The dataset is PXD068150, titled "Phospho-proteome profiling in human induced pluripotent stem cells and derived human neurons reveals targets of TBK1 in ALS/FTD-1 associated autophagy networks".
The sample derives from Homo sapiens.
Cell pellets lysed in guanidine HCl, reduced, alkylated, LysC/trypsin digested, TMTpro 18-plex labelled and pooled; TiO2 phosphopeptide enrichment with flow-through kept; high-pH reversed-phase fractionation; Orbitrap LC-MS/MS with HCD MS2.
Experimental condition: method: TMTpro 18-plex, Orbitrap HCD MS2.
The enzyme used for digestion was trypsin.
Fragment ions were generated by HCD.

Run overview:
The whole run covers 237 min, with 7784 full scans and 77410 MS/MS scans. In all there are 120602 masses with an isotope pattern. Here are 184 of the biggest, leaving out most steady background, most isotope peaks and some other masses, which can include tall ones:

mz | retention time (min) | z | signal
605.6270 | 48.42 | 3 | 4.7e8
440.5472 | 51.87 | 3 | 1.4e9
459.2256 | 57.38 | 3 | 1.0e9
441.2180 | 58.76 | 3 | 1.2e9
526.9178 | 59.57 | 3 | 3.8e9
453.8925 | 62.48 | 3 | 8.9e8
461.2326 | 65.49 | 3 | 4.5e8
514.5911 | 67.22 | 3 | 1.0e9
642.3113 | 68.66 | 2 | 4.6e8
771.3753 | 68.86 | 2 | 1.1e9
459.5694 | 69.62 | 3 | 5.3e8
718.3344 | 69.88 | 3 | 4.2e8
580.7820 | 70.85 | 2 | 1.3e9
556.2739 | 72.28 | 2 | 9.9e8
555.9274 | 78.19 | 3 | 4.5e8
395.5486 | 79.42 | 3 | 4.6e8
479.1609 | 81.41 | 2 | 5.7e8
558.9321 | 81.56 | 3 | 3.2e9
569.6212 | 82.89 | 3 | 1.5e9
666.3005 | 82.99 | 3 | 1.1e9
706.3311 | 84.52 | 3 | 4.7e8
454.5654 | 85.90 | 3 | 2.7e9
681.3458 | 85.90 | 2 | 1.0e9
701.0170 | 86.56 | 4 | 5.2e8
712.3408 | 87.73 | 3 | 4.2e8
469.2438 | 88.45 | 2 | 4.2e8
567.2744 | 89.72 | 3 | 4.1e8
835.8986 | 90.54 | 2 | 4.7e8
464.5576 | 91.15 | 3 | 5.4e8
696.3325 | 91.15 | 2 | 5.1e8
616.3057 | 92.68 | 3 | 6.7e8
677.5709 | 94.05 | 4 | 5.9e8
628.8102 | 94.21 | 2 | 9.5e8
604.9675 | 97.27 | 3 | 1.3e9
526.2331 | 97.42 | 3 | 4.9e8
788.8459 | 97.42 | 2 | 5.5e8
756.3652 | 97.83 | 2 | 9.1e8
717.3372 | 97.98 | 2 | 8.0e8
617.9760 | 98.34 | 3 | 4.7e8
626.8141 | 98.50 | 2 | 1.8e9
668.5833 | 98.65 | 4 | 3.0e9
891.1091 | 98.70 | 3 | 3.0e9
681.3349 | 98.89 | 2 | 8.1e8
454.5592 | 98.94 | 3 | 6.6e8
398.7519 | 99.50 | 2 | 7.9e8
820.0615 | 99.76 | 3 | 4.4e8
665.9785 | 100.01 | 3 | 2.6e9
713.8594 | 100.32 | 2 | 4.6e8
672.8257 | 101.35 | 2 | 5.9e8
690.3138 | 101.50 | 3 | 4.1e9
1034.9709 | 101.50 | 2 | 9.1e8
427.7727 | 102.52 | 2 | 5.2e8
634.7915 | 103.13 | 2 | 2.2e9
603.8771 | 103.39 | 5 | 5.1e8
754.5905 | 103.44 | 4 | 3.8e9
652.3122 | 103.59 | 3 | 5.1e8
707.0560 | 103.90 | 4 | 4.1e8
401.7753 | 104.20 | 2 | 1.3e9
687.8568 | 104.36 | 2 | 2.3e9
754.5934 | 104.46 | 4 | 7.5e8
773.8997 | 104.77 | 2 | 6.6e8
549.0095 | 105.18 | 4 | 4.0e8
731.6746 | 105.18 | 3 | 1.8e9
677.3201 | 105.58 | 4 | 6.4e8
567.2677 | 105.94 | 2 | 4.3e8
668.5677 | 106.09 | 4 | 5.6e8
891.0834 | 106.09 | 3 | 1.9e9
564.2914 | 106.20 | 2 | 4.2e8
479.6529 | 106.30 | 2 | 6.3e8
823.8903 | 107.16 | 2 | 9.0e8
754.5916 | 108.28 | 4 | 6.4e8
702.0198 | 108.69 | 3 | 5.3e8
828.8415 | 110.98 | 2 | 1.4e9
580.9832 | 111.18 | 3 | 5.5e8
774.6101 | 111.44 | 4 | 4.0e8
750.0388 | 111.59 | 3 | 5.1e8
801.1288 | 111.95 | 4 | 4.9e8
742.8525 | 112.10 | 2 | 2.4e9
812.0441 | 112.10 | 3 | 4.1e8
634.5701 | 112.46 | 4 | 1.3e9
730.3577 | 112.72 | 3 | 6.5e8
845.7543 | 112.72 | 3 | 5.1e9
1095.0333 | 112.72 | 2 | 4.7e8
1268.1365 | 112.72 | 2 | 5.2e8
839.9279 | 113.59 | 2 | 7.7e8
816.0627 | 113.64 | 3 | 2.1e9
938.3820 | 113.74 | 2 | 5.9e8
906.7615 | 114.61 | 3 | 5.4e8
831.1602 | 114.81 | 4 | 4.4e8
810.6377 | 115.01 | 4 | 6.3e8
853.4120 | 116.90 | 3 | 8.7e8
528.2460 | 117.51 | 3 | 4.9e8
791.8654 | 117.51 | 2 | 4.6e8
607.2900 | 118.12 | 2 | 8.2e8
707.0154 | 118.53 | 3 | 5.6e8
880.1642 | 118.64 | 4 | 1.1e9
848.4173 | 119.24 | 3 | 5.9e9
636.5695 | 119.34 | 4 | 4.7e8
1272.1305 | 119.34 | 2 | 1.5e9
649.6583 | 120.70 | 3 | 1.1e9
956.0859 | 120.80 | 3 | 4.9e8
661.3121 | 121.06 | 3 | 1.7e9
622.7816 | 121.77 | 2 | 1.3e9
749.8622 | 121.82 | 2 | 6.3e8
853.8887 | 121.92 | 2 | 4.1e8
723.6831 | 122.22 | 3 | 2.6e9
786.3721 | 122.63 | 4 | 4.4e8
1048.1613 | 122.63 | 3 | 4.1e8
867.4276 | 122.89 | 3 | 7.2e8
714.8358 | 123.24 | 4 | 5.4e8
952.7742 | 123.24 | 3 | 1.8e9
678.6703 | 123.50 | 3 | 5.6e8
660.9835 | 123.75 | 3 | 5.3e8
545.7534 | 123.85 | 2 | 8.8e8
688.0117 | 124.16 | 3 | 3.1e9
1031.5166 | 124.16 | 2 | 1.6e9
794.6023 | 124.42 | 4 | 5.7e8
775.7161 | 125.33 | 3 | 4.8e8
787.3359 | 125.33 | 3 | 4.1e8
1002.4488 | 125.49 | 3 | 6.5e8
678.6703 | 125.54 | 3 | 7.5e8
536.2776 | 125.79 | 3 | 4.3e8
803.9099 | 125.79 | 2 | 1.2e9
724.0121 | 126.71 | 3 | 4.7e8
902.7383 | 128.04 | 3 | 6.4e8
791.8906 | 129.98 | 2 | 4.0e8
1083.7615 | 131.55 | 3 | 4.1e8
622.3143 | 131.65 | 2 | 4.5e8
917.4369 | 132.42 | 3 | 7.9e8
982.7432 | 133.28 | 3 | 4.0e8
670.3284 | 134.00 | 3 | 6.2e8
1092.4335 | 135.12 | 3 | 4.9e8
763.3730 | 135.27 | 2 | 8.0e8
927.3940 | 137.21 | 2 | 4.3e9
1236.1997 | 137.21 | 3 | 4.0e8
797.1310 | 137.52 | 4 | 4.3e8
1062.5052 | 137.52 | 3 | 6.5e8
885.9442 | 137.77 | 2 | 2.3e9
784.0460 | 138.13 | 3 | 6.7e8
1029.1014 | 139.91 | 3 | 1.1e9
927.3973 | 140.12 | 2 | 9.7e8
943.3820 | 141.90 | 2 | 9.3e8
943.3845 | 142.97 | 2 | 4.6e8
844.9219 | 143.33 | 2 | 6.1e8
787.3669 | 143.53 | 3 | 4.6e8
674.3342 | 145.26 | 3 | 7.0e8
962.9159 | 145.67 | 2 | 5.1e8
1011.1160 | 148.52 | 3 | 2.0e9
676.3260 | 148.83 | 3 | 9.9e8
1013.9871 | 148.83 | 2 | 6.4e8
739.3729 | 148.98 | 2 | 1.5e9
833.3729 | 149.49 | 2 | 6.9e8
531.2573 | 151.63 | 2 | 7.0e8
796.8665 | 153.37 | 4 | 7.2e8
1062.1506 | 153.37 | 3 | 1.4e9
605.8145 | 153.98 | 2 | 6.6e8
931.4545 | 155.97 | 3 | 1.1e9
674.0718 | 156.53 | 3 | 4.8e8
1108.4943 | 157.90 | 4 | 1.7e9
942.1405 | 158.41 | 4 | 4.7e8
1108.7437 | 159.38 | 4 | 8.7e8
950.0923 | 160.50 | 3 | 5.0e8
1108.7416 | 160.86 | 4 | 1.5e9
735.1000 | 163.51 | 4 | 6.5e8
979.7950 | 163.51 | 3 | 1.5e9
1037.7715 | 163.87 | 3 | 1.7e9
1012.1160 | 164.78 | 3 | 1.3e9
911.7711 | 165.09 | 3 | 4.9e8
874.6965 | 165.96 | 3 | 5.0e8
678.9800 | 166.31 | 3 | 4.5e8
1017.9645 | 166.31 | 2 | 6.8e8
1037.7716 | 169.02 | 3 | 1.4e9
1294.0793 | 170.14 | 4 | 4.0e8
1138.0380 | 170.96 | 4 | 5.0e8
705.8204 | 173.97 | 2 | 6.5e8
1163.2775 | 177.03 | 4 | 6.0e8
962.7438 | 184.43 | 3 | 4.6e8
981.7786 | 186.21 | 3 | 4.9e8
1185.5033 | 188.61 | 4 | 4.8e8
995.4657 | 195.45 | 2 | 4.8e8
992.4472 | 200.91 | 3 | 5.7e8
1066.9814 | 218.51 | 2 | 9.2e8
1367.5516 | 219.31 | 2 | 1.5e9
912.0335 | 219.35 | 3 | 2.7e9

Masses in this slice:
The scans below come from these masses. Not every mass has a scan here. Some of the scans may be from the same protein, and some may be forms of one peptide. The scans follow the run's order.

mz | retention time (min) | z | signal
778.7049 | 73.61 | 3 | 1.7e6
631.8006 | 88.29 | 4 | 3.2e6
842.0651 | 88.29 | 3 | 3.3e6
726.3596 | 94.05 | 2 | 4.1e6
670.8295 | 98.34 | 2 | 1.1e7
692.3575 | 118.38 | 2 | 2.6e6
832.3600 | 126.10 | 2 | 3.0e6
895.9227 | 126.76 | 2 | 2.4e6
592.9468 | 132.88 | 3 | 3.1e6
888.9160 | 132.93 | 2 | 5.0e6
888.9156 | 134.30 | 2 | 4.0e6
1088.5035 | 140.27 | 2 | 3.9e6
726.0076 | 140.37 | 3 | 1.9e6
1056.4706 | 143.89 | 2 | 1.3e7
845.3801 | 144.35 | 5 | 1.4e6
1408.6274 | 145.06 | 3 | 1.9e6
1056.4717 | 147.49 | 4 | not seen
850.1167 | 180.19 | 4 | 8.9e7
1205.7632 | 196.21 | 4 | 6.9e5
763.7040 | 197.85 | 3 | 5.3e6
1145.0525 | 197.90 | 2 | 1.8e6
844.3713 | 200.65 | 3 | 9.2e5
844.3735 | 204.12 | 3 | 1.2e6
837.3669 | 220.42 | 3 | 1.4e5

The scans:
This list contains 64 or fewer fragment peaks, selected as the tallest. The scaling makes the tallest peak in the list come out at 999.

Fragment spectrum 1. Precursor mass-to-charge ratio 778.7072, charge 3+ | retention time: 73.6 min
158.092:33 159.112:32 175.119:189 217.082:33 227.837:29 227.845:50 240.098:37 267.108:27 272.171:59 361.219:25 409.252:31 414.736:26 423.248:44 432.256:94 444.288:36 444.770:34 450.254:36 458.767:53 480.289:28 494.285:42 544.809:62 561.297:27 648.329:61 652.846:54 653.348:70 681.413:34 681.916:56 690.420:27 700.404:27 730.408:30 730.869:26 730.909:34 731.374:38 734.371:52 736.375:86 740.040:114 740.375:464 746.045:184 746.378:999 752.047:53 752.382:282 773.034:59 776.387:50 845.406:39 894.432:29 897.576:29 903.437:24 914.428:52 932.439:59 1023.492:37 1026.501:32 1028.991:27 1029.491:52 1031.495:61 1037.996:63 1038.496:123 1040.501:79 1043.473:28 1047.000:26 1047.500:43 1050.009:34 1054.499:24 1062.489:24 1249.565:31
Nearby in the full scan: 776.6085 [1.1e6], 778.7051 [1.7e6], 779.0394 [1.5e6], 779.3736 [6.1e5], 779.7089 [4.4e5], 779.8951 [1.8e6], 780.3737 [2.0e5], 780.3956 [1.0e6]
Possible sequences:
- [+304.2071]-RQQQAATSESS[+79.9663]QSEASVR - likely, 80%
- [+304.2071]-RQQQAATSES[+79.9663]SQSEASVR - long shot, 15%
Localization is not certain.
Explained peaks, taking the likeliest candidate: 158.092 = y1-NH3; 175.119 = y1; 361.219 = y3; 414.736 = b4-NH3(2+); 423.248 = b4(2+); 432.256 = y4; 450.254 = b5-NH3(2+); 458.767 = b5(2+); 494.285 = b6(2+); 544.809 = b7(2+); 561.297 = y5; 648.329 = y6; 652.846 = b9(2+); 653.348 = b9(2+) isotope; 700.404 = b3-NH3; 730.869 = b11-H3PO4(2+); 731.374 = b11-H3PO4(2+) isotope; 746.045 = p-H3PO4(3+); 773.034 = p-NH3(3+); 776.387 = y7; 845.406 = y8-H3PO4; 932.439 = y9-H3PO4; 1249.565 = y12-H3PO4

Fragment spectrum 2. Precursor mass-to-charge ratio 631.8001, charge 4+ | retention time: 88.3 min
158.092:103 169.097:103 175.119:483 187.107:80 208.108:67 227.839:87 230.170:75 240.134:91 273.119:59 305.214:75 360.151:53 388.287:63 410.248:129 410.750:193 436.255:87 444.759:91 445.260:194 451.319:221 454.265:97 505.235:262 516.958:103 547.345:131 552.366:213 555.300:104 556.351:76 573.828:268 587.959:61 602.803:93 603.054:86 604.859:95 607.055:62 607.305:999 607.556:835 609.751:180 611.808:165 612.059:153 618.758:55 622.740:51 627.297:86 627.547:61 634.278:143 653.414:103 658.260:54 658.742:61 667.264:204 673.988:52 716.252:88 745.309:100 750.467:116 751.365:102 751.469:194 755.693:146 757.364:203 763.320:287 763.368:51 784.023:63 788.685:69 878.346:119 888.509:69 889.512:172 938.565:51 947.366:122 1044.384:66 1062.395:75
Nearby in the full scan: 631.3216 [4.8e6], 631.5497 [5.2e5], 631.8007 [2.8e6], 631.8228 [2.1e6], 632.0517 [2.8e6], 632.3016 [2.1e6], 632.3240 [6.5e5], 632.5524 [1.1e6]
Possible sequences:
- [+304.2071]-QK[+304.2071]IDDRDS[+79.9663]DEEGASDR - near certain, 99%
Explained peaks: 158.092 = y1-NH3; 175.119 = y1; 273.119 = y2-NH3; 305.214 = tag ion; 360.151 = y3-NH3; 505.235 = y5; 547.345 = b4(2+); 587.959 = b9(3+); 604.859 = b5(2+); 607.305 = p-H3PO4(4+); 607.556 = p-H3PO4(4+) isotope; 609.751 = y11-H3PO4(2+); 627.297 = p-H2O(4+); 627.547 = p-NH3(4+); 634.278 = y6; 658.742 = y11(2+); 667.264 = y12-H3PO4(2+); 673.988 = b11(3+); 716.252 = y12(2+); 745.309 = y7-H2O; 763.320 = y7; 784.023 = b15(3+); 878.346 = y8; 947.366 = y9-H3PO4; 1062.395 = y10-H3PO4

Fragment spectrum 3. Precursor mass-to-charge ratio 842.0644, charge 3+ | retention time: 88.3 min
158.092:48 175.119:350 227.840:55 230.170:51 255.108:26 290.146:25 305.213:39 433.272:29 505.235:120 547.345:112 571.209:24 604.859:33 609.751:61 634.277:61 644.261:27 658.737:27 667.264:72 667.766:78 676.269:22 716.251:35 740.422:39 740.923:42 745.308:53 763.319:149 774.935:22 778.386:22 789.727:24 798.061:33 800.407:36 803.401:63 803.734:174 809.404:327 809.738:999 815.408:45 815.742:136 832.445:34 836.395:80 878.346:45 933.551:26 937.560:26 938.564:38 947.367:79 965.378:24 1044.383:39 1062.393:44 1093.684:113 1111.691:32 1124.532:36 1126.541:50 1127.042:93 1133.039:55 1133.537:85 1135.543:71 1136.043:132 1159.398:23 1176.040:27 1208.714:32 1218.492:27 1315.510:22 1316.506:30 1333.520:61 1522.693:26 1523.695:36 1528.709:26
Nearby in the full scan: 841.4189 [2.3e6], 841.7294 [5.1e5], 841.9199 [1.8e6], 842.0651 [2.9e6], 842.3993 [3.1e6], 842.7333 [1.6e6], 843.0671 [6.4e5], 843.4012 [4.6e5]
The same neutral mass as scan 2, in a different charge state and at about the same time. Shared peaks include scan 2's b5(2+), y1, y5, y6, y7, y8, y11(2+) and y12(2+).
Possible sequences:
- [+304.2071]-QK[+304.2071]IDDRDS[+79.9663]DEEGASDR - near certain, 99%
Explained peaks: 158.092 = y1-NH3; 175.119 = y1; 290.146 = y2; 305.213 = tag ion; 433.272 = b1; 505.235 = y5; 547.345 = b4(2+); 604.859 = b5(2+); 609.751 = y11-H3PO4(2+); 634.277 = y6; 658.737 = y11(2+); 667.264 = y12-H3PO4(2+); 667.766 = y12-H3PO4(2+) isotope; 716.251 = y12(2+); 740.422 = b7(2+); 740.923 = b7(2+) isotope; 745.308 = y7-H2O; 763.319 = y7; 774.935 = b8-H3PO4(2+); 809.404 = p-H3PO4(3+); 815.408 = b8-NH3(2+); 832.445 = b9-H3PO4(2+); 836.395 = p-NH3(3+); 878.346 = y8; 947.367 = y9-H3PO4; 1062.393 = y10-H3PO4; 1093.684 = b4; 1126.541 = b15-H3PO4(2+); 1127.042 = b15-H3PO4(2+) isotope; 1208.714 = b5; 1218.492 = y11-H3PO4; 1333.520 = y12-H3PO4

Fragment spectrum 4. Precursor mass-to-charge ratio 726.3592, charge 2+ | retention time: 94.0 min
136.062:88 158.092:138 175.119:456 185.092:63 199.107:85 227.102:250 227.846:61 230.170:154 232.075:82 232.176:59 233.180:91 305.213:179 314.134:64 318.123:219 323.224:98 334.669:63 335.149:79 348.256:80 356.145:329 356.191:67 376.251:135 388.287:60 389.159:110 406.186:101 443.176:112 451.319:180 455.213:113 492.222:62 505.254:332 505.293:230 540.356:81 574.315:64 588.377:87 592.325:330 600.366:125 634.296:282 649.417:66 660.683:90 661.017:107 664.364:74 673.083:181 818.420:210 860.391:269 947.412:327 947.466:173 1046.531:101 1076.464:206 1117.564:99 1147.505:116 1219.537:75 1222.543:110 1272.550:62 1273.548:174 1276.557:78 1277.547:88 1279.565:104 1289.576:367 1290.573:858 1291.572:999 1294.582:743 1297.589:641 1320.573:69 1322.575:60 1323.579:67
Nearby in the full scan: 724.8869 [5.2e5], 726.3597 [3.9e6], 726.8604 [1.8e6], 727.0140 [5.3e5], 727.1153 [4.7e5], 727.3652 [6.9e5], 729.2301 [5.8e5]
Possible sequences:
- [+304.2071]-AESPEEVAC[+57.0215]R - near certain, 99%
Explained peaks: 158.092 = y1-NH3; 175.119 = y1; 305.213 = tag ion; 314.134 = internal ESP; 318.123 = y2-NH3; 335.149 = y2; 348.256 = a1; 356.145 = internal PEE; 376.251 = b1; 389.159 = y3-NH3; 406.186 = y3; 443.176 = internal ESPE; 455.213 = internal PEEV; 505.254 = y4; 505.293 = b2; 574.315 = b3-H2O; 592.325 = b3; 634.296 = y5; 818.420 = b5; 860.391 = y7; 947.466 = b6; 1046.531 = b7; 1076.464 = y9; 1117.564 = b8

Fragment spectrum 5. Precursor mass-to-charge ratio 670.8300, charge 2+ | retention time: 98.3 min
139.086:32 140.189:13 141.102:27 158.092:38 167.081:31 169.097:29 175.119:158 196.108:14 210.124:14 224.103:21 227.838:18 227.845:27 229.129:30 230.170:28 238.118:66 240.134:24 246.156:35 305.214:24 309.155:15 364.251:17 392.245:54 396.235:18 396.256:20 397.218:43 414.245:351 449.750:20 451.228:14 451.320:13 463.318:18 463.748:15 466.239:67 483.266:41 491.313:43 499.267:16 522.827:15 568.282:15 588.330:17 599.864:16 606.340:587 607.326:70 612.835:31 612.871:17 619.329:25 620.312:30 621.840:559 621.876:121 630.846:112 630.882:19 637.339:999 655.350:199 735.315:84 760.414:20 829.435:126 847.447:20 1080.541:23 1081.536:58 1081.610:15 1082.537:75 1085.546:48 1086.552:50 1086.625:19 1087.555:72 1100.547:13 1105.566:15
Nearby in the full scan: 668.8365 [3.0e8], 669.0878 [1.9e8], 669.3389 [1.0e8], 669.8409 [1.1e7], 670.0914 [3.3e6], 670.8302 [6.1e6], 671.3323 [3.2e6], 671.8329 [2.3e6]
Possible sequences:
- [+304.2071]-SVDPGS[+79.9663]PAAR - near certain, 99%
Explained peaks: 141.102 = internal PA-CO; 158.092 = y1-NH3; 169.097 = internal PA; 175.119 = y1; 229.129 = y2-NH3; 240.134 = internal PAA; 246.156 = y2; 305.214 = tag ion; 364.251 = a1; 392.245 = b1; 396.235 = y4-H2O; 397.218 = y4-NH3; 414.245 = y4; 463.318 = a2; 483.266 = y5-H3PO4; 491.313 = b2; 588.330 = b3-H2O; 606.340 = b3; 621.840 = p-H3PO4(2+); 637.339 = y7-H3PO4; 735.315 = y7; 760.414 = b5; 829.435 = b6-H3PO4

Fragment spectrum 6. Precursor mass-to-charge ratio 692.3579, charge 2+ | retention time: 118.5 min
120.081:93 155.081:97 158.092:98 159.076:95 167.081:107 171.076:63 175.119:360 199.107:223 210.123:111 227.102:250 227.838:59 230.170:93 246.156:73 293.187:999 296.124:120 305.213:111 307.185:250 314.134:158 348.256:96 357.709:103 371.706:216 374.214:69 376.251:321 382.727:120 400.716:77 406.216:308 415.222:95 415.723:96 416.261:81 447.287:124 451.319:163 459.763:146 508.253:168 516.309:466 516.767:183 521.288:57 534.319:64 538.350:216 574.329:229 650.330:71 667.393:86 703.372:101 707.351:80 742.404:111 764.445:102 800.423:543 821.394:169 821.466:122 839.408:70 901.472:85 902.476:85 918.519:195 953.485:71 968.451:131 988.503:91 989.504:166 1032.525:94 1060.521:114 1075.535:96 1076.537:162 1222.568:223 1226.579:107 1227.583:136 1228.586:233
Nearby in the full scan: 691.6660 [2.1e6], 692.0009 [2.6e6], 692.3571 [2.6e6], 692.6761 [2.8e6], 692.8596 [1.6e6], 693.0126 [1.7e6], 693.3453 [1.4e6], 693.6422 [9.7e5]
Possible sequences:
- [+304.2071]-FEEEELQR - very likely, 90%
Explained peaks: 120.081 = imm F; 158.092 = y1-NH3; 175.119 = y1; 305.213 = tag ion; 416.261 = y3; 821.394 = b4-H2O; 839.408 = b4; 968.451 = b5

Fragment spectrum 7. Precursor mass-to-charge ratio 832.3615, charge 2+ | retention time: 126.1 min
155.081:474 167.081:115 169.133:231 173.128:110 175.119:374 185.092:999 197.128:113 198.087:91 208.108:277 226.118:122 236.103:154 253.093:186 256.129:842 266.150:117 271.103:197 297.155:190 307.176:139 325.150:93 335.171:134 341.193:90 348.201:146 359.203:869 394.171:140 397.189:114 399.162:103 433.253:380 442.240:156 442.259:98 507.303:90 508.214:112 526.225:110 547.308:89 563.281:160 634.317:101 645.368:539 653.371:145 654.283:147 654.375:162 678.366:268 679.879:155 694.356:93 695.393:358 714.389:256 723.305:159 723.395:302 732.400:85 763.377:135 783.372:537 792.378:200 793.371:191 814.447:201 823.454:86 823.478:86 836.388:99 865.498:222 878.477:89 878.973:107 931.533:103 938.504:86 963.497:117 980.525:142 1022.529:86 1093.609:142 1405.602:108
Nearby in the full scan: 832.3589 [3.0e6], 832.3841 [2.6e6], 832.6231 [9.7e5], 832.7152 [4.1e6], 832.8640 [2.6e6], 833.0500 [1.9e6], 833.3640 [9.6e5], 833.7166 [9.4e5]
Possible sequences: unidentified

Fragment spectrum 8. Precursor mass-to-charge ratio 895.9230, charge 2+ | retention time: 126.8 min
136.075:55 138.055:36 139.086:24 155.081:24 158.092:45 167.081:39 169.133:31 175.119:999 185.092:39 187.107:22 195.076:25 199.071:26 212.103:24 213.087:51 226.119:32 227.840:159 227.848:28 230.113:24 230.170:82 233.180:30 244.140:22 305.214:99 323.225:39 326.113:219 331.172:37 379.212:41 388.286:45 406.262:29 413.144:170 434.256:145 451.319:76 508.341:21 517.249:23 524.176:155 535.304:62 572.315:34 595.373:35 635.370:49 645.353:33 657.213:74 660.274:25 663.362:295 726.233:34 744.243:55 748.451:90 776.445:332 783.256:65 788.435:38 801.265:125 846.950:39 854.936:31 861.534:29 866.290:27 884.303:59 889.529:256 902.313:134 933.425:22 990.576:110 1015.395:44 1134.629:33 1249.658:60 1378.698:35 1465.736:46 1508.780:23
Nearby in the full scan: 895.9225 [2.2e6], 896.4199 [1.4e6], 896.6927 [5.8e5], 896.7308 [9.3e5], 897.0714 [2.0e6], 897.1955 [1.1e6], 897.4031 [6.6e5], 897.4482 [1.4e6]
Possible sequences:
- [+304.2071]-ETQIITGSDESC[+47.9847]R - very likely, 90%
Explained peaks: 158.092 = y1-NH3; 175.119 = y1; 212.103 = internal TQ-H2O; 230.113 = internal TQ; 305.214 = tag ion; 326.113 = y2; 406.262 = a1; 413.144 = y3; 434.256 = b1; 524.176 = y4-H2O; 535.304 = b2; 635.370 = a3; 645.353 = b3-H2O; 657.213 = y5; 663.362 = b3; 726.233 = y6-H2O; 744.243 = y6; 748.451 = a4; 776.445 = b4; 783.256 = y7-H2O; 801.265 = y7; 861.534 = a5; 884.303 = y8-H2O; 889.529 = b5; 902.313 = y8; 990.576 = b6; 1015.395 = y9; 1134.629 = b8; 1249.658 = b9; 1378.698 = b10; 1465.736 = b11

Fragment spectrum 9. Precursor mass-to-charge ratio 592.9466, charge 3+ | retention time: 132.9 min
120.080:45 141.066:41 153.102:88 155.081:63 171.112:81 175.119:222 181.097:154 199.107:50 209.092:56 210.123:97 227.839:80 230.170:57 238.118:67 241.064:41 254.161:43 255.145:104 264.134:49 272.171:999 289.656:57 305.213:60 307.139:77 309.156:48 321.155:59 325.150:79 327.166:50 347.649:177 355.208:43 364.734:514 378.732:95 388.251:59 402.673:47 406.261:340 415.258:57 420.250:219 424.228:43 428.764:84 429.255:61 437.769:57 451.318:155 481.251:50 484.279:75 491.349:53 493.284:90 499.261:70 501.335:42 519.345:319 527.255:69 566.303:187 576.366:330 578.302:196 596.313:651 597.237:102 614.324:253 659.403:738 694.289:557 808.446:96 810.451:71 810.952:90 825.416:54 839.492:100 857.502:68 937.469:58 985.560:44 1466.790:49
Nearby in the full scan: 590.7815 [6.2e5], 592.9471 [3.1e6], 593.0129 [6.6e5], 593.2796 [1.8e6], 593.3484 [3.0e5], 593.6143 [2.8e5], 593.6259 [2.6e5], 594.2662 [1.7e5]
Possible sequences:
- [+304.2071]-TLGT[+79.9663]PTQPGST[+79.9663]PR - near certain, 98%
Explained peaks: 155.081 = internal PG; 171.112 = internal LG; 175.119 = y1; 181.097 = internal PT-H2O; 199.107 = internal PT; 254.161 = y2-H2O; 255.145 = y2-NH3; 272.171 = y2; 305.213 = tag ion; 309.156 = internal PTQ-H2O; 327.166 = internal PTQ; 347.649 = y6(2+); 355.208 = y3-H3PO4; 402.673 = y7-H2O(2+); 406.261 = b1; 491.349 = a2; 499.261 = y5-H3PO4; 501.335 = b2-H2O; 519.345 = b2; 576.366 = b3; 596.313 = y6-H3PO4; 597.237 = y5; 659.403 = b4-H3PO4; 694.289 = y6; 825.416 = y8-H3PO4; 857.502 = b6-H3PO4; 937.469 = b6-H2O; 985.560 = b7-H3PO4

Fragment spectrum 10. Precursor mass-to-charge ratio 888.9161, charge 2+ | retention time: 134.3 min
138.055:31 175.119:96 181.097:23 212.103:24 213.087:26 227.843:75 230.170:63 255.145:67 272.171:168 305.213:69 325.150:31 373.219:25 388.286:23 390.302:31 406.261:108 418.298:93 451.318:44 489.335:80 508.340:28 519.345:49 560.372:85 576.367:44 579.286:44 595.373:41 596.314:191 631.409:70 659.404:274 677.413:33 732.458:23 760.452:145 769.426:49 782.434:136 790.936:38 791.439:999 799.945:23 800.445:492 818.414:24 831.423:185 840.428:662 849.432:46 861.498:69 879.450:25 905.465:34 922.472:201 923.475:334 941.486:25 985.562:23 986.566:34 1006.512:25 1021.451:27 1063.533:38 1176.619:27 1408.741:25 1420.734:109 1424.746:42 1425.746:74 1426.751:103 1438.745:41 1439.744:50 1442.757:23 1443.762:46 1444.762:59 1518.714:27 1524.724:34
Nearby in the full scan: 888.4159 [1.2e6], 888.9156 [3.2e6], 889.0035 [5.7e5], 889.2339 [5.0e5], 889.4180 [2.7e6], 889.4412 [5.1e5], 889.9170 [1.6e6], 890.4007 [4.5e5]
Same neutral mass as scan 9, in a different charge state. A modification may sit on another residue here, which would move the fragments between the two sites. The peaks in common include scan 9's b1, b2, b3, y1 and y2.
Possible sequences:
- [+304.2071]-TLGT[+79.9663]PTQPGS[+79.9663]TPR - likely, 80%
- [+304.2071]-TLGT[+79.9663]PTQPGST[+79.9663]PR - long shot, 15%
Localization is not certain.
Explained peaks, taking the likeliest candidate: 175.119 = y1; 255.145 = y2-NH3; 272.171 = y2; 305.213 = tag ion; 373.219 = y3; 406.261 = b1; 519.345 = b2; 576.367 = b3; 596.314 = y6-H3PO4; 659.404 = b4-H3PO4; 922.472 = y9-H3PO4; 985.562 = b7-H3PO4

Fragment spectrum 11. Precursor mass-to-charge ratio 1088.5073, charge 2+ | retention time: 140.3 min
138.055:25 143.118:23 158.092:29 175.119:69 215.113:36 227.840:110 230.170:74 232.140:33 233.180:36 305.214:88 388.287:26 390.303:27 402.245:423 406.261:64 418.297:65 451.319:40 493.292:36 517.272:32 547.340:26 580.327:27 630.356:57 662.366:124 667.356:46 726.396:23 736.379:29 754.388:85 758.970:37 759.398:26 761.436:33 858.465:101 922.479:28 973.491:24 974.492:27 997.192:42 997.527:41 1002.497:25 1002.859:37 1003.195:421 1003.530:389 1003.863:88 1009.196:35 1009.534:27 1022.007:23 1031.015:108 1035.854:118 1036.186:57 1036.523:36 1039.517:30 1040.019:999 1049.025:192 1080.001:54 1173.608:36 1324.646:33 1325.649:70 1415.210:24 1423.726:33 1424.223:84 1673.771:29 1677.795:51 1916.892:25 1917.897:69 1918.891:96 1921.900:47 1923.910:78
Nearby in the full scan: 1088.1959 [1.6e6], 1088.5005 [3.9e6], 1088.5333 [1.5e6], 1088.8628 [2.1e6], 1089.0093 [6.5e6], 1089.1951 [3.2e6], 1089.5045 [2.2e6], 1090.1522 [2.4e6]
Possible sequences:
- [+304.2071]-TSSSSPANS[+79.9663]DVEIDGIGR - near certain, 99%
Explained peaks: 158.092 = y1-NH3; 175.119 = y1; 215.113 = y2-NH3; 232.140 = y2; 305.214 = tag ion; 402.245 = y4; 406.261 = b1; 493.292 = b2; 517.272 = y5; 580.327 = b3; 630.356 = y6; 667.356 = b4; 726.396 = a5; 736.379 = b5-H2O; 754.388 = b5; 759.398 = y7; 858.465 = y8; 922.479 = b7; 973.491 = y9; 974.492 = y9 isotope; 1036.523 = b8; 1039.517 = p-H3PO4(2+); 1080.001 = p-NH3(2+); 1324.646 = y13-H3PO4

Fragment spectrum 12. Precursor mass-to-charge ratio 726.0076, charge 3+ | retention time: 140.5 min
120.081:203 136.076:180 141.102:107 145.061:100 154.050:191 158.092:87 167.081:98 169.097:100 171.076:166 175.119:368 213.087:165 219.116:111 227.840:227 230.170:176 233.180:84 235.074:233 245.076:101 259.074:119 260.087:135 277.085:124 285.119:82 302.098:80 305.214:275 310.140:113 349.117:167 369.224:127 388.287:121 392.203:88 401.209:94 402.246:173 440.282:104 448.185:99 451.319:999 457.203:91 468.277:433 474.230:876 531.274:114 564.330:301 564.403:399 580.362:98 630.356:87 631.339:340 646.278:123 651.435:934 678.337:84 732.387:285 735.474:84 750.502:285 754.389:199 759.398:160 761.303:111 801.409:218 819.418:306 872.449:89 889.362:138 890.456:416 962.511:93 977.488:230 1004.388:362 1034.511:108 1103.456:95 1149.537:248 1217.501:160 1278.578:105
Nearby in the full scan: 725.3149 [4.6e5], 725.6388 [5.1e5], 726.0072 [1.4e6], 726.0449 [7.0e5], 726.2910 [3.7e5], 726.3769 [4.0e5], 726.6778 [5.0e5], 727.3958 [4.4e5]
Same neutral mass as scan 11, in a different charge state and at about the same time. The peaks in common include that scan's b5, y1, y4, y6 and y7.
Possible sequences:
- [+304.2071]-TSSSSPANS[+79.9663]DVEIDGIGR - likely, 70%
- [+304.2071]-TSSSS[+79.9663]PANSDVEIDGIGR - long shot, 10%
Localization is not certain.
Explained peaks, taking the likeliest candidate: 158.092 = y1-NH3; 175.119 = y1; 305.214 = tag ion; 402.246 = y4; 630.356 = y6; 754.389 = b5; 759.398 = y7

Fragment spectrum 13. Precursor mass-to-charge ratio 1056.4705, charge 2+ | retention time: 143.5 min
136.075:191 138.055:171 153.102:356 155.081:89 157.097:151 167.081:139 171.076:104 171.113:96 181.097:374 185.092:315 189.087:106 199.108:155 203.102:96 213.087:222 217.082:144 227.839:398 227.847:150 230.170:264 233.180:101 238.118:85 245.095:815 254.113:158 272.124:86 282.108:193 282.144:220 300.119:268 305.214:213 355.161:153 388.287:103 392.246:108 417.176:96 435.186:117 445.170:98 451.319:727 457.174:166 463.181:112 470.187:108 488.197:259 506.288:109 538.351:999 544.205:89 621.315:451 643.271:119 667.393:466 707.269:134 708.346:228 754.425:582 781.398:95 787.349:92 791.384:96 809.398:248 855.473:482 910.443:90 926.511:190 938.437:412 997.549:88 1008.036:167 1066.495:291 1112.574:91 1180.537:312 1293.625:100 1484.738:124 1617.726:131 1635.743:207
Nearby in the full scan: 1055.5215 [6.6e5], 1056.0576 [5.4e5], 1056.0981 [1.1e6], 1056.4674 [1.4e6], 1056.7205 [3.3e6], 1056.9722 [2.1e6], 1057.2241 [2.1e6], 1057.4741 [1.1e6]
Possible sequences:
- [+304.2071]-SNDSTEQNLSDGTPMPD - near certain, 99%
Explained peaks: 213.087 = y2-H2O; 305.214 = tag ion; 392.246 = b1; 506.288 = b2; 621.315 = b3; 708.346 = b4; 781.398 = a5; 791.384 = b5-H2O; 809.398 = b5; 910.443 = a6; 938.437 = b6; 1066.495 = b7; 1180.537 = b8; 1293.625 = b9; 1635.743 = b13-H2O

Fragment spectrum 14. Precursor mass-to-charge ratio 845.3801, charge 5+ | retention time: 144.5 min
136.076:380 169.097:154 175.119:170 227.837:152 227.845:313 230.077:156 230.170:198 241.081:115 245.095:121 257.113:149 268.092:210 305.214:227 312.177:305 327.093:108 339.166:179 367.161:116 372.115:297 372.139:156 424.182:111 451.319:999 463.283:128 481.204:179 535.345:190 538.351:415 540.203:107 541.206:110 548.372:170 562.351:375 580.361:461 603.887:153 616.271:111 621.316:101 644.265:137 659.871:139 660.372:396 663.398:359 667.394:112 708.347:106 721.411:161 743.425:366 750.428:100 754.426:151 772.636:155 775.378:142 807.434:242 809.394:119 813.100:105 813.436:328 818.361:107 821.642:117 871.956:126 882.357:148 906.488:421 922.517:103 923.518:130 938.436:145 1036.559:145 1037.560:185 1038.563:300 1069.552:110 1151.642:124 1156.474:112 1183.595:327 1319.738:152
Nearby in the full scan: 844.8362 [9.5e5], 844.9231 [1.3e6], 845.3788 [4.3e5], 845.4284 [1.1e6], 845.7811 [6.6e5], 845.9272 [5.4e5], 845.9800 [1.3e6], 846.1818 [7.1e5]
Possible sequences:
- [+304.2071]-SNDSTEQNLSDGT[+79.9663]PM[+15.9949]PDSYPTTPSSTDAATSESK[+304.2071] - long shot, 15%
- [+304.2071]-SNDSTEQNLS[+79.9663]DGTPM[+15.9949]PDSYPTTPSSTDAATSESK[+304.2071] - long shot, 10%
- [+304.2071]-SNDSTEQNLSDGTPM[+15.9949]PDSYPTT[+79.9663]PSSTDAATSESK[+304.2071] - long shot, 5%
- [+304.2071]-SNDSTEQNLSDGTPM[+15.9949]PDSY[+79.9663]PTTPSSTDAATSESK[+304.2071] - long shot, 5%
Localization is not certain.
Explained peaks, taking the likeliest candidate: 136.076 = imm Y; 305.214 = tag ion; 451.319 = y1; 538.351 = y2; 621.316 = b3; 667.394 = y3; 708.347 = b4; 754.426 = y4; 809.394 = b5; 938.436 = b6

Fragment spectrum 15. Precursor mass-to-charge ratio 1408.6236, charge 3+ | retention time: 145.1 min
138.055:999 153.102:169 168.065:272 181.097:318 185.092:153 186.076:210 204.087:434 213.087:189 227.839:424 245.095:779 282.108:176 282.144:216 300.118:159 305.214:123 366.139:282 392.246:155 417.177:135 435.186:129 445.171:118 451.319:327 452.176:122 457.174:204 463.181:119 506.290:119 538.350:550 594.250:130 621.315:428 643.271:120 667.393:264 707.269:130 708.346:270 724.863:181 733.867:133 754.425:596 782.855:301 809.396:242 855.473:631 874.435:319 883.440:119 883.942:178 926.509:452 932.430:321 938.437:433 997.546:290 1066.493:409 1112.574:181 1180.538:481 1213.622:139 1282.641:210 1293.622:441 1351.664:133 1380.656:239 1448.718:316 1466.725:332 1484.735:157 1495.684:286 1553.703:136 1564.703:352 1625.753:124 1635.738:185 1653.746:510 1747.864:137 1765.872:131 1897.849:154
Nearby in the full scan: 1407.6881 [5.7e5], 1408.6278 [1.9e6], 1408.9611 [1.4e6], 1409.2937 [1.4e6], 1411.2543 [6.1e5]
Possible sequences:
- [+304.2071]-SNDSTEQNLSDGTPM[+15.9949]PDSYPTTPSS[+79.9663]TDAATSESK[+304.2071] isolated at M+1 - likely, 80%
- [+304.2071]-SNDSTEQNLSDGTPM[+15.9949]PDSYPTTPS[+79.9663]STDAATSESK[+304.2071] isolated at M+1 - long shot, 15%
Localization is not certain.
Explained peaks, taking the likeliest candidate: 185.092 = internal PS; 213.087 = internal PD; 245.095 = internal PM[+15.9949]; 282.108 = internal PDS-H2O; 300.118 = internal PDS; 305.214 = tag ion; 392.246 = b1; 451.319 = y1; 457.174 = internal PM[+15.9949]PD; 463.181 = internal PDSY; 506.290 = b2; 538.350 = y2; 621.315 = b3; 667.393 = y3; 707.269 = internal PM[+15.9949]PDSY; 708.346 = b4; 733.867 = y12-H3PO4(2+); 754.425 = y4; 782.855 = y12(2+); 809.396 = b5; 855.473 = y5; 883.440 = y15-H3PO4(2+); 883.942 = y15-H3PO4(2+) isotope; 926.509 = y6; 932.430 = y15(2+); 938.437 = b6; 997.546 = y7; 1066.493 = b7; 1112.574 = y8; 1180.538 = b8; 1213.622 = y9; 1282.641 = y10-H3PO4; 1293.622 = b9; 1380.656 = b10; 1466.725 = y12-H3PO4; 1495.684 = b11; 1564.703 = y12; 1625.753 = a13; 1635.738 = b13-H2O; 1653.746 = b13; 1765.872 = y15-H3PO4; 1897.849 = b15

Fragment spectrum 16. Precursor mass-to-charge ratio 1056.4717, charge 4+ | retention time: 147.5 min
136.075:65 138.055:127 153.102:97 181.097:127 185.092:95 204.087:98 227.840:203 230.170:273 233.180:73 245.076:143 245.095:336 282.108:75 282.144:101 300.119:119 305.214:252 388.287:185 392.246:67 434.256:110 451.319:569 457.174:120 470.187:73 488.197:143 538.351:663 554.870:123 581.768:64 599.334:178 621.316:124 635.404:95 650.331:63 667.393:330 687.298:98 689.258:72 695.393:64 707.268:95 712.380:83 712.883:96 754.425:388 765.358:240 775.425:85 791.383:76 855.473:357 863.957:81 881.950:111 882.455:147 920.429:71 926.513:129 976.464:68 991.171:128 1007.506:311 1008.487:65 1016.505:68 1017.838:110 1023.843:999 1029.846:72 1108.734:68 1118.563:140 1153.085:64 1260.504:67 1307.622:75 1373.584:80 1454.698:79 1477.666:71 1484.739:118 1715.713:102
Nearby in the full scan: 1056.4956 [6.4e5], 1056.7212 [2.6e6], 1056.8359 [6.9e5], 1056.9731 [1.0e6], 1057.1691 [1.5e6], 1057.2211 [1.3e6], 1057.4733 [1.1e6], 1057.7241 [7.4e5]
Possible sequences:
- [+304.2071]-SNDS[+79.9663]TEQNLSDGTPM[+15.9949]PDSYPTTPSSTDAATSESK[+304.2071] - likely, 65%
- [+304.2071]-SNDST[+79.9663]EQNLSDGTPM[+15.9949]PDSYPTTPSSTDAATSESK[+304.2071] - long shot, 25%
Localization is not certain.
Explained peaks, taking the likeliest candidate: 136.075 = imm Y; 282.108 = internal PDS-H2O; 300.119 = internal PDS; 305.214 = tag ion; 392.246 = b1; 451.319 = y1; 457.174 = internal PM[+15.9949]PD; 488.197 = internal PSSTD; 538.351 = y2; 621.316 = b3; 667.393 = y3; 707.268 = internal PM[+15.9949]PDSY; 754.425 = y4; 791.383 = b5-H3PO4; 855.473 = y5; 920.429 = b6-H3PO4; 926.513 = y6; 1008.487 = y17-H2O(2+); 1260.504 = b8; 1373.584 = b9; 1477.666 = b11-H3PO4; 1484.739 = y12; 1715.713 = b13-H2O

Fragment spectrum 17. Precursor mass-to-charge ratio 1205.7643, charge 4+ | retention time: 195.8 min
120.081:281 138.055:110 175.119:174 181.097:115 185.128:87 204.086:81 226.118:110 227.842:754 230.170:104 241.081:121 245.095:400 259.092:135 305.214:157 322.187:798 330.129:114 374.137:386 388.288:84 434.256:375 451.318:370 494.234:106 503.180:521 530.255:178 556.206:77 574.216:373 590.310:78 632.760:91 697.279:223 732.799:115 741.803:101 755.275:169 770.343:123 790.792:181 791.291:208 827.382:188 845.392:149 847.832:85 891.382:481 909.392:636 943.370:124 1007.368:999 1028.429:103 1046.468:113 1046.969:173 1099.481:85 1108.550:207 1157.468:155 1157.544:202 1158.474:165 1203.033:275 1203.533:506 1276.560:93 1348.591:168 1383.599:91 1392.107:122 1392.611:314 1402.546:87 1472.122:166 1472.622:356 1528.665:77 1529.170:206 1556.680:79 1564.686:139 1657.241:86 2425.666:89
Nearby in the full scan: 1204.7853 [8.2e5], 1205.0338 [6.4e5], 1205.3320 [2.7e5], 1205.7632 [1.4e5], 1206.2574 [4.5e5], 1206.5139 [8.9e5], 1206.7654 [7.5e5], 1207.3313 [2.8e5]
Possible sequences:
- [+304.2071]-ESS[+79.9663]M[+15.9949]GDPM[+15.9949]EEALALC[+57.0215]SGSFPTDK[+304.2071]EEEDEEEEFGDFR - toss-up, 50%
- [+304.2071]-ES[+79.9663]SM[+15.9949]GDPM[+15.9949]EEALALC[+57.0215]SGSFPTDK[+304.2071]EEEDEEEEFGDFR - toss-up, 40%
Localization is not certain.
Explained peaks, taking the likeliest candidate: 120.081 = imm F; 175.119 = y1; 305.214 = tag ion; 322.187 = y2; 330.129 = internal EEA; 374.137 = internal PM[+15.9949]E; 434.256 = b1; 494.234 = y4; 503.180 = internal PM[+15.9949]EE; 574.216 = internal PM[+15.9949]EEA; 590.310 = b3-H3PO4; 770.343 = y6; 909.392 = b6-H3PO4; 943.370 = b6-CH4SO; 1007.368 = b6; 1028.429 = y8; 1046.468 = y14(2+); 1046.969 = y14(2+) isotope; 1157.468 = y9; 1158.474 = y9 isotope; 1203.033 = y17(2+); 1203.533 = y17(2+) isotope; 1276.560 = y18(2+); 1348.591 = y20(2+); 1383.599 = y21-NH3(2+); 1392.107 = y21(2+); 1392.611 = y21(2+) isotope; 1472.122 = y22(2+); 1472.622 = y22(2+) isotope; 1528.665 = y23(2+); 1529.170 = y23(2+) isotope

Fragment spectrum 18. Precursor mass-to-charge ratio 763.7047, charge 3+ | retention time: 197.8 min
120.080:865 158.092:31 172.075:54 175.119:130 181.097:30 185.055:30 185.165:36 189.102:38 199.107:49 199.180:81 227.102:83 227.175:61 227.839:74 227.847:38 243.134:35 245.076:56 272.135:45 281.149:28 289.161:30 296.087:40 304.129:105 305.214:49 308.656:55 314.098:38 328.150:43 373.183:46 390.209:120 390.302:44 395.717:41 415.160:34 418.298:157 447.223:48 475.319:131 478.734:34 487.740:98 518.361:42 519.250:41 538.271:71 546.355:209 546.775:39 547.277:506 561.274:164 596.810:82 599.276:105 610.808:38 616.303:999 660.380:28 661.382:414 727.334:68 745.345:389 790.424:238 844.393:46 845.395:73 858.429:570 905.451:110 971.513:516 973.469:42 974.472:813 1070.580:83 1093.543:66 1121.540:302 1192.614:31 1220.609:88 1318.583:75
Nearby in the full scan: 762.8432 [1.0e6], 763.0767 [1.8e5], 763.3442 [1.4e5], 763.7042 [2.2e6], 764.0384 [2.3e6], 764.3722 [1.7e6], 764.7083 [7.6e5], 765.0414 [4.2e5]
Possible sequences:
- [+304.2071]-LGADEDS[+79.9663]FVILEPETNR - near certain, 99%
Explained peaks: 120.080 = imm F; 158.092 = y1-NH3; 175.119 = y1; 199.107 = internal EP-CO; 199.180 = internal IL-CO; 227.102 = internal EP; 227.175 = internal IL; 243.134 = internal LE; 245.076 = internal DE; 272.135 = y2-NH3; 289.161 = y2; 305.214 = tag ion; 308.656 = y5(2+); 328.150 = internal PET; 390.209 = y3; 390.302 = a1; 418.298 = b1; 475.319 = b2; 518.361 = a3; 519.250 = y4; 546.355 = b3; 599.276 = y5-NH3; 616.303 = y5; 661.382 = b4; 727.334 = y6-H2O; 745.345 = y6; 790.424 = b5; 858.429 = y7; 905.451 = b6; 971.513 = y8; 974.472 = b7-H3PO4; 1070.580 = y9; 1121.540 = b8-H3PO4; 1220.609 = b9-H3PO4; 1318.583 = b9

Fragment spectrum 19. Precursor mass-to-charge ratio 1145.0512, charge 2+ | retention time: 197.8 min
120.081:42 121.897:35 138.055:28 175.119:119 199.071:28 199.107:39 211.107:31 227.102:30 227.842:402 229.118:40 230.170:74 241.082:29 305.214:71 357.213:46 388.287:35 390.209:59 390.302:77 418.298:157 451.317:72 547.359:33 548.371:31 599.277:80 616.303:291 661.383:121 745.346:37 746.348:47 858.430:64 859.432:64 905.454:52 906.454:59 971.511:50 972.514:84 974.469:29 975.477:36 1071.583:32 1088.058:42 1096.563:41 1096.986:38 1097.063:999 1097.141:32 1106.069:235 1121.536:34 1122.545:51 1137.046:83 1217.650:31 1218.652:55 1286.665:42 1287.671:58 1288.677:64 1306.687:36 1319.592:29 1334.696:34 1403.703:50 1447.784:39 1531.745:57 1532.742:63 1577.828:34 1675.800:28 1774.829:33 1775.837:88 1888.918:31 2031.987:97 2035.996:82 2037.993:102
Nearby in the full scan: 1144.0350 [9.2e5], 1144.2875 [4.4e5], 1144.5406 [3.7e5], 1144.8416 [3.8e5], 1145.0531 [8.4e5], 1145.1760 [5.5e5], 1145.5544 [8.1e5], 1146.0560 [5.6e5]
The same neutral mass as scan 18, at another charge and at about the same time. Shared peaks include that scan's b4, b6, y1, y3, y5, y6, y7 and y8.
Possible sequences:
- [+304.2071]-LGADEDS[+79.9663]FVILEPETNR - near certain, 99%
Explained peaks: 120.081 = imm F; 175.119 = y1; 305.214 = tag ion; 390.209 = y3; 390.302 = a1; 418.298 = b1; 599.277 = y5-NH3; 616.303 = y5; 661.383 = b4; 745.346 = y6; 858.430 = y7; 859.432 = y7 isotope; 905.454 = b6; 906.454 = b6 isotope; 971.511 = y8; 974.469 = b7-H3PO4; 975.477 = b7-H3PO4 isotope; 1121.536 = b8-H3PO4; 1217.650 = y10; 1286.665 = y11-H3PO4; 1287.671 = y11-H3PO4 isotope; 1288.677 = y11-H3PO4 2nd isotope

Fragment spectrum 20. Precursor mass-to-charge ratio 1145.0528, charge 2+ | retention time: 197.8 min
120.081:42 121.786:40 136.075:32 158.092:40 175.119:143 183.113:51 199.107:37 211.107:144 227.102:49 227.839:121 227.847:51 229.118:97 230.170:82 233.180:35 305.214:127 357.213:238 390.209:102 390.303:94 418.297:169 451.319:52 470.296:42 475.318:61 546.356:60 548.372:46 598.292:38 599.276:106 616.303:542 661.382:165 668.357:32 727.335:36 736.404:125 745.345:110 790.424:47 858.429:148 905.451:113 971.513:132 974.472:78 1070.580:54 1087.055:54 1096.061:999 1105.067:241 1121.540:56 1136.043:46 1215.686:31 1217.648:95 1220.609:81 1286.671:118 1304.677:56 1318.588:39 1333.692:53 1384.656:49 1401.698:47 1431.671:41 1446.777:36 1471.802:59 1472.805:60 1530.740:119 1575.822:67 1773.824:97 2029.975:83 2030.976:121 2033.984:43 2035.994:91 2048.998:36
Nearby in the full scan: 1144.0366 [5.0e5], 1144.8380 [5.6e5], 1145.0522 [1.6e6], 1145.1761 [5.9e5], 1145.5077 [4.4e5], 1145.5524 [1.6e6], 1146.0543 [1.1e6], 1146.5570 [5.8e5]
The same neutral mass as scan 18, at another charge and at about the same time. Shared peaks include that scan's b9, y1, y3, y5, y6, y7, y8 and y9.
Possible sequences:
- [+304.2071]-LGADEDS[+79.9663]FVILEPETNR - near certain, 99%
Explained peaks: 120.081 = imm F; 158.092 = y1-NH3; 175.119 = y1; 199.107 = internal EP-CO; 227.102 = internal EP; 305.214 = tag ion; 390.209 = y3; 390.303 = a1; 418.297 = b1; 475.318 = b2; 546.356 = b3; 598.292 = y5-H2O; 599.276 = y5-NH3; 616.303 = y5; 661.382 = b4; 727.335 = y6-H2O; 745.345 = y6; 790.424 = b5; 858.429 = y7; 905.451 = b6; 971.513 = y8; 974.472 = b7-H3PO4; 1070.580 = y9; 1096.061 = p-H3PO4(2+); 1121.540 = b8-H3PO4; 1136.043 = p-H2O(2+); 1217.648 = y10; 1220.609 = b9-H3PO4; 1286.671 = y11-H3PO4; 1318.588 = b9; 1333.692 = b10-H3PO4; 1384.656 = y11; 1401.698 = y12-H3PO4; 1431.671 = b10; 1446.777 = b11-H3PO4; 1530.740 = y13-H3PO4; 1575.822 = b12-H3PO4; 1773.824 = y16-H3PO4

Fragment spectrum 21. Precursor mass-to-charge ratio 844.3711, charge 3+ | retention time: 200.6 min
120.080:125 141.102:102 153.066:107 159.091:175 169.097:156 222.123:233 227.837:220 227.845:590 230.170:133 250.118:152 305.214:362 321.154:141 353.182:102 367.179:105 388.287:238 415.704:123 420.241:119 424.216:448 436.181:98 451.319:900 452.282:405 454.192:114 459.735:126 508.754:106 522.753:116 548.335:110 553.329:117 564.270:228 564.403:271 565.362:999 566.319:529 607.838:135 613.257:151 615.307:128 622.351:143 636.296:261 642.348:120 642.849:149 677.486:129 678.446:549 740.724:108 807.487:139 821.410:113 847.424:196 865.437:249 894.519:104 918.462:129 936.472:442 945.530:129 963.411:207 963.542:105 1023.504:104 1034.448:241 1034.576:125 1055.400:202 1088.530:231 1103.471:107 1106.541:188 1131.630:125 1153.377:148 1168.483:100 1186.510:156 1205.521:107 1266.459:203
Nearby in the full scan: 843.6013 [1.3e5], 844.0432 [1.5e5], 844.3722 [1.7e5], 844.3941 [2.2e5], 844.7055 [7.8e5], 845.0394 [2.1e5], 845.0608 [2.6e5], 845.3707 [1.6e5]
Possible sequences:
- [+304.2071]-FTS[+79.9663]QDAST[+79.9663]PAS[+79.9663]SELNK[+304.2071] - very likely, 90%
- [+304.2071]-FTS[+79.9663]QDAS[+79.9663]TPAS[+79.9663]SELNK[+304.2071] - long shot, 5%
Localization is not certain.
Explained peaks, taking the likeliest candidate: 120.080 = imm F; 141.102 = internal PA-CO; 169.097 = internal PA; 305.214 = tag ion; 451.319 = y1; 452.282 = b1; 522.753 = y6-NH3(2+); 548.335 = y2-NH3; 553.329 = b2; 565.362 = y2; 566.319 = y8-H3PO4(2+); 615.307 = y8(2+); 622.351 = b3-H3PO4; 678.446 = y3; 807.487 = y4; 865.437 = b5-H3PO4; 894.519 = y5; 936.472 = b6-H3PO4; 963.411 = b5; 963.542 = y6-H3PO4; 1023.504 = b7-H3PO4; 1034.448 = b6; 1034.576 = y7-H3PO4; 1103.471 = b7-H2O; 1131.630 = y8-H3PO4

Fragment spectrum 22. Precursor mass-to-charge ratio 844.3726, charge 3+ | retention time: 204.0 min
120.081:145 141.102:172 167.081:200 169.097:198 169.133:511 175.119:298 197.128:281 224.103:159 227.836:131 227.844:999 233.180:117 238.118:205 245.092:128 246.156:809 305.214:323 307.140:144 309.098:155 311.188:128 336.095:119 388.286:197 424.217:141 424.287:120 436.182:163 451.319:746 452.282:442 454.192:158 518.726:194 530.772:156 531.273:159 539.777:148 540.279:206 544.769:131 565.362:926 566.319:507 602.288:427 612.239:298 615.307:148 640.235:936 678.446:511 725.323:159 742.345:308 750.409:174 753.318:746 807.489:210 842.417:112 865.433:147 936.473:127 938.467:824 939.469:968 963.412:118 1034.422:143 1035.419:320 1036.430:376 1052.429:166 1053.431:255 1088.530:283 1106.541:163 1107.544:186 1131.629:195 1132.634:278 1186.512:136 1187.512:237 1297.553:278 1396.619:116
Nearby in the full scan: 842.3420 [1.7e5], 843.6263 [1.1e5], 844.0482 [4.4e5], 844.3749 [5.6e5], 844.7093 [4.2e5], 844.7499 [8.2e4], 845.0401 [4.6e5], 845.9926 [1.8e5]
Possible sequences:
- [+304.2071]-FTS[+79.9663]QDAST[+79.9663]PAS[+79.9663]SELNK[+304.2071] - long shot, 25%
- [+304.2071]-FTS[+79.9663]QDAS[+79.9663]TPAS[+79.9663]SELNK[+304.2071] - long shot, 20%
- [+304.2071]-FTS[+79.9663]QDAST[+79.9663]PASS[+79.9663]ELNK[+304.2071] - long shot, 20%
- [+304.2071]-FTS[+79.9663]QDAS[+79.9663]TPASS[+79.9663]ELNK[+304.2071] - long shot, 15%
Localization is not certain.
Explained peaks, taking the likeliest candidate: 120.081 = imm F; 305.214 = tag ion; 336.095 = internal PAS[+79.9663]; 424.287 = a1; 451.319 = y1; 452.282 = b1; 565.362 = y2; 566.319 = y8-H3PO4(2+); 615.307 = y8(2+); 678.446 = y3; 750.409 = b4-H3PO4; 807.489 = y4; 865.433 = b5-H3PO4; 936.473 = b6-H3PO4; 963.412 = b5; 1131.629 = y8-H3PO4

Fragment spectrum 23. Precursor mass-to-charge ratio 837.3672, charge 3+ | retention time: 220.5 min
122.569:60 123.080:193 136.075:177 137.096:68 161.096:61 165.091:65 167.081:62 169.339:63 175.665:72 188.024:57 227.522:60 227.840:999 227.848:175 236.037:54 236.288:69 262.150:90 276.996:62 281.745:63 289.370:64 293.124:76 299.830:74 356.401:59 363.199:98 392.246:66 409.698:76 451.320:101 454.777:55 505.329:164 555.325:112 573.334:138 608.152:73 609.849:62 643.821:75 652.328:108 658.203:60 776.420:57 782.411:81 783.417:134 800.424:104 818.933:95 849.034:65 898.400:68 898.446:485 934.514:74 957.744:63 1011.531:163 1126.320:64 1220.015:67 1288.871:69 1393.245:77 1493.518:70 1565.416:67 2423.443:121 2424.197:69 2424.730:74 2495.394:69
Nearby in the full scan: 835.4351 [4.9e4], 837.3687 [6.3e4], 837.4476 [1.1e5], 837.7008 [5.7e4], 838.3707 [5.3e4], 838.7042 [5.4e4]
Possible sequences:
- [+304.2071]-SIYDDIS[+79.9663]S[+79.9663]PGLGST[+79.9663]PLTSR - likely, 70%
- [+304.2071]-SIYDDIS[+79.9663]S[+79.9663]PGLGS[+79.9663]TPLTSR - long shot, 25%
Localization is not certain.
Explained peaks, taking the likeliest candidate: 136.075 = imm Y; 262.150 = y2; 363.199 = y3; 392.246 = b1; 505.329 = b2; 555.325 = y5-H2O; 573.334 = y5; 783.417 = b4; 800.424 = y8-H3PO4; 898.400 = y8; 898.446 = b5; 1011.531 = b6

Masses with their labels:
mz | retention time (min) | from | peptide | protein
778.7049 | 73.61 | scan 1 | [+304.2071]-RQQQAATSESS[+79.9663]QSEASVR (site uncertain) | HUWE1
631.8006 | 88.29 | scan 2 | [+304.2071]-QK[+304.2071]IDDRDS[+79.9663]DEEGASDR | DDX54
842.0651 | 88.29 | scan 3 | [+304.2071]-QK[+304.2071]IDDRDS[+79.9663]DEEGASDR | DDX54
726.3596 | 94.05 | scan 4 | [+304.2071]-AESPEEVAC[+57.0215]R | HUWE1
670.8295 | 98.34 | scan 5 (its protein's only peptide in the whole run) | [+304.2071]-SVDPGS[+79.9663]PAAR | NHERF2 (rests on one peptide)
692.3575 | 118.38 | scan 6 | [+304.2071]-FEEEELQR | DDX54
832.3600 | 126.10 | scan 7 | unknown | -
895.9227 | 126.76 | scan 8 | [+304.2071]-ETQIITGSDESC[+47.9847]R | CLSPN
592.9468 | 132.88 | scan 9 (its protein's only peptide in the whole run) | [+304.2071]-TLGT[+79.9663]PTQPGST[+79.9663]PR | NUP35 (rests on one peptide)
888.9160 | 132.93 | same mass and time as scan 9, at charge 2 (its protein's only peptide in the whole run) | [+304.2071]-TLGT[+79.9663]PTQPGST[+79.9663]PR | NUP35 (rests on one peptide)
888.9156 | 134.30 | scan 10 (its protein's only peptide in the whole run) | [+304.2071]-TLGT[+79.9663]PTQPGS[+79.9663]TPR (site uncertain) | NUP35 (rests on one peptide)
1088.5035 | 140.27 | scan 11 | [+304.2071]-TSSSSPANS[+79.9663]DVEIDGIGR | ZFC3H1
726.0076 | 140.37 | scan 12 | [+304.2071]-TSSSSPANS[+79.9663]DVEIDGIGR (uncertain) | ZFC3H1, if the peptide is right
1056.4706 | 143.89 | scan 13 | [+304.2071]-SNDSTEQNLSDGTPMPD | HUWE1
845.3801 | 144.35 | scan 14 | [+304.2071]-SNDSTEQNLSDGT[+79.9663]PM[+15.9949]PDSYPTTPSSTDAATSESK[+304.2071] (only a guess) | HUWE1, if the peptide is right
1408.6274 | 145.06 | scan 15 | [+304.2071]-SNDSTEQNLSDGTPM[+15.9949]PDSYPTTPSS[+79.9663]TDAATSESK[+304.2071] isolated at M+1 (site uncertain) | HUWE1
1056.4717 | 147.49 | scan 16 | [+304.2071]-SNDS[+79.9663]TEQNLSDGTPM[+15.9949]PDSYPTTPSSTDAATSESK[+304.2071] (site uncertain) | HUWE1
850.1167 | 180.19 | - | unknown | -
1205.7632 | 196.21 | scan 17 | [+304.2071]-ESS[+79.9663]M[+15.9949]GDPM[+15.9949]EEALALC[+57.0215]SGSFPTDK[+304.2071]EEEDEEEEFGDFR (site uncertain) | CLSPN
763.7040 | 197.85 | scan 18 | [+304.2071]-LGADEDS[+79.9663]FVILEPETNR | CLSPN
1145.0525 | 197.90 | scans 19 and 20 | [+304.2071]-LGADEDS[+79.9663]FVILEPETNR | CLSPN
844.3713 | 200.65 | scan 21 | [+304.2071]-FTS[+79.9663]QDAST[+79.9663]PAS[+79.9663]SELNK[+304.2071] (site uncertain) | CLSPN
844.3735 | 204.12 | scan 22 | [+304.2071]-FTS[+79.9663]QDAST[+79.9663]PAS[+79.9663]SELNK[+304.2071] (only a guess) | CLSPN, if the peptide is right
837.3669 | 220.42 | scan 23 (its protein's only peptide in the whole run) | [+304.2071]-SIYDDIS[+79.9663]S[+79.9663]PGLGST[+79.9663]PLTSR (site uncertain) | NUP35 (rests on one peptide)

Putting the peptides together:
- Scans 1, 4, 13, 15 and 16: 4 peptides of E3 ubiquitin-protein ligase HUWE1 (HUWE1, Q7Z6Z7). These scans cover residues 1393-1402, 2726-2759 and 3787-3804 of its 4374 residues. Scan 14 may belong here too.
- Scans 2, 3 and 6: 2 peptides of ATP-dependent RNA helicase DDX54 (DDX54, Q8TDD1). These scans cover residues 552-559 and 775-790 of its 881 residues.
- Scans 8, 17, 18, 19, 20 and 21: 4 peptides of Claspin (CLSPN, Q9HAW4). These scans cover residues 386-398, 510-526, 948-963 and 967-1002 of its 1339 residues. Scan 22 may belong here too.
- Scans 9, 10 and 23: 2 peptides of Nucleoporin NUP35 (NUP35, Q8NFH5). These scans cover residues 93-111 and 270-282 of its 326 residues.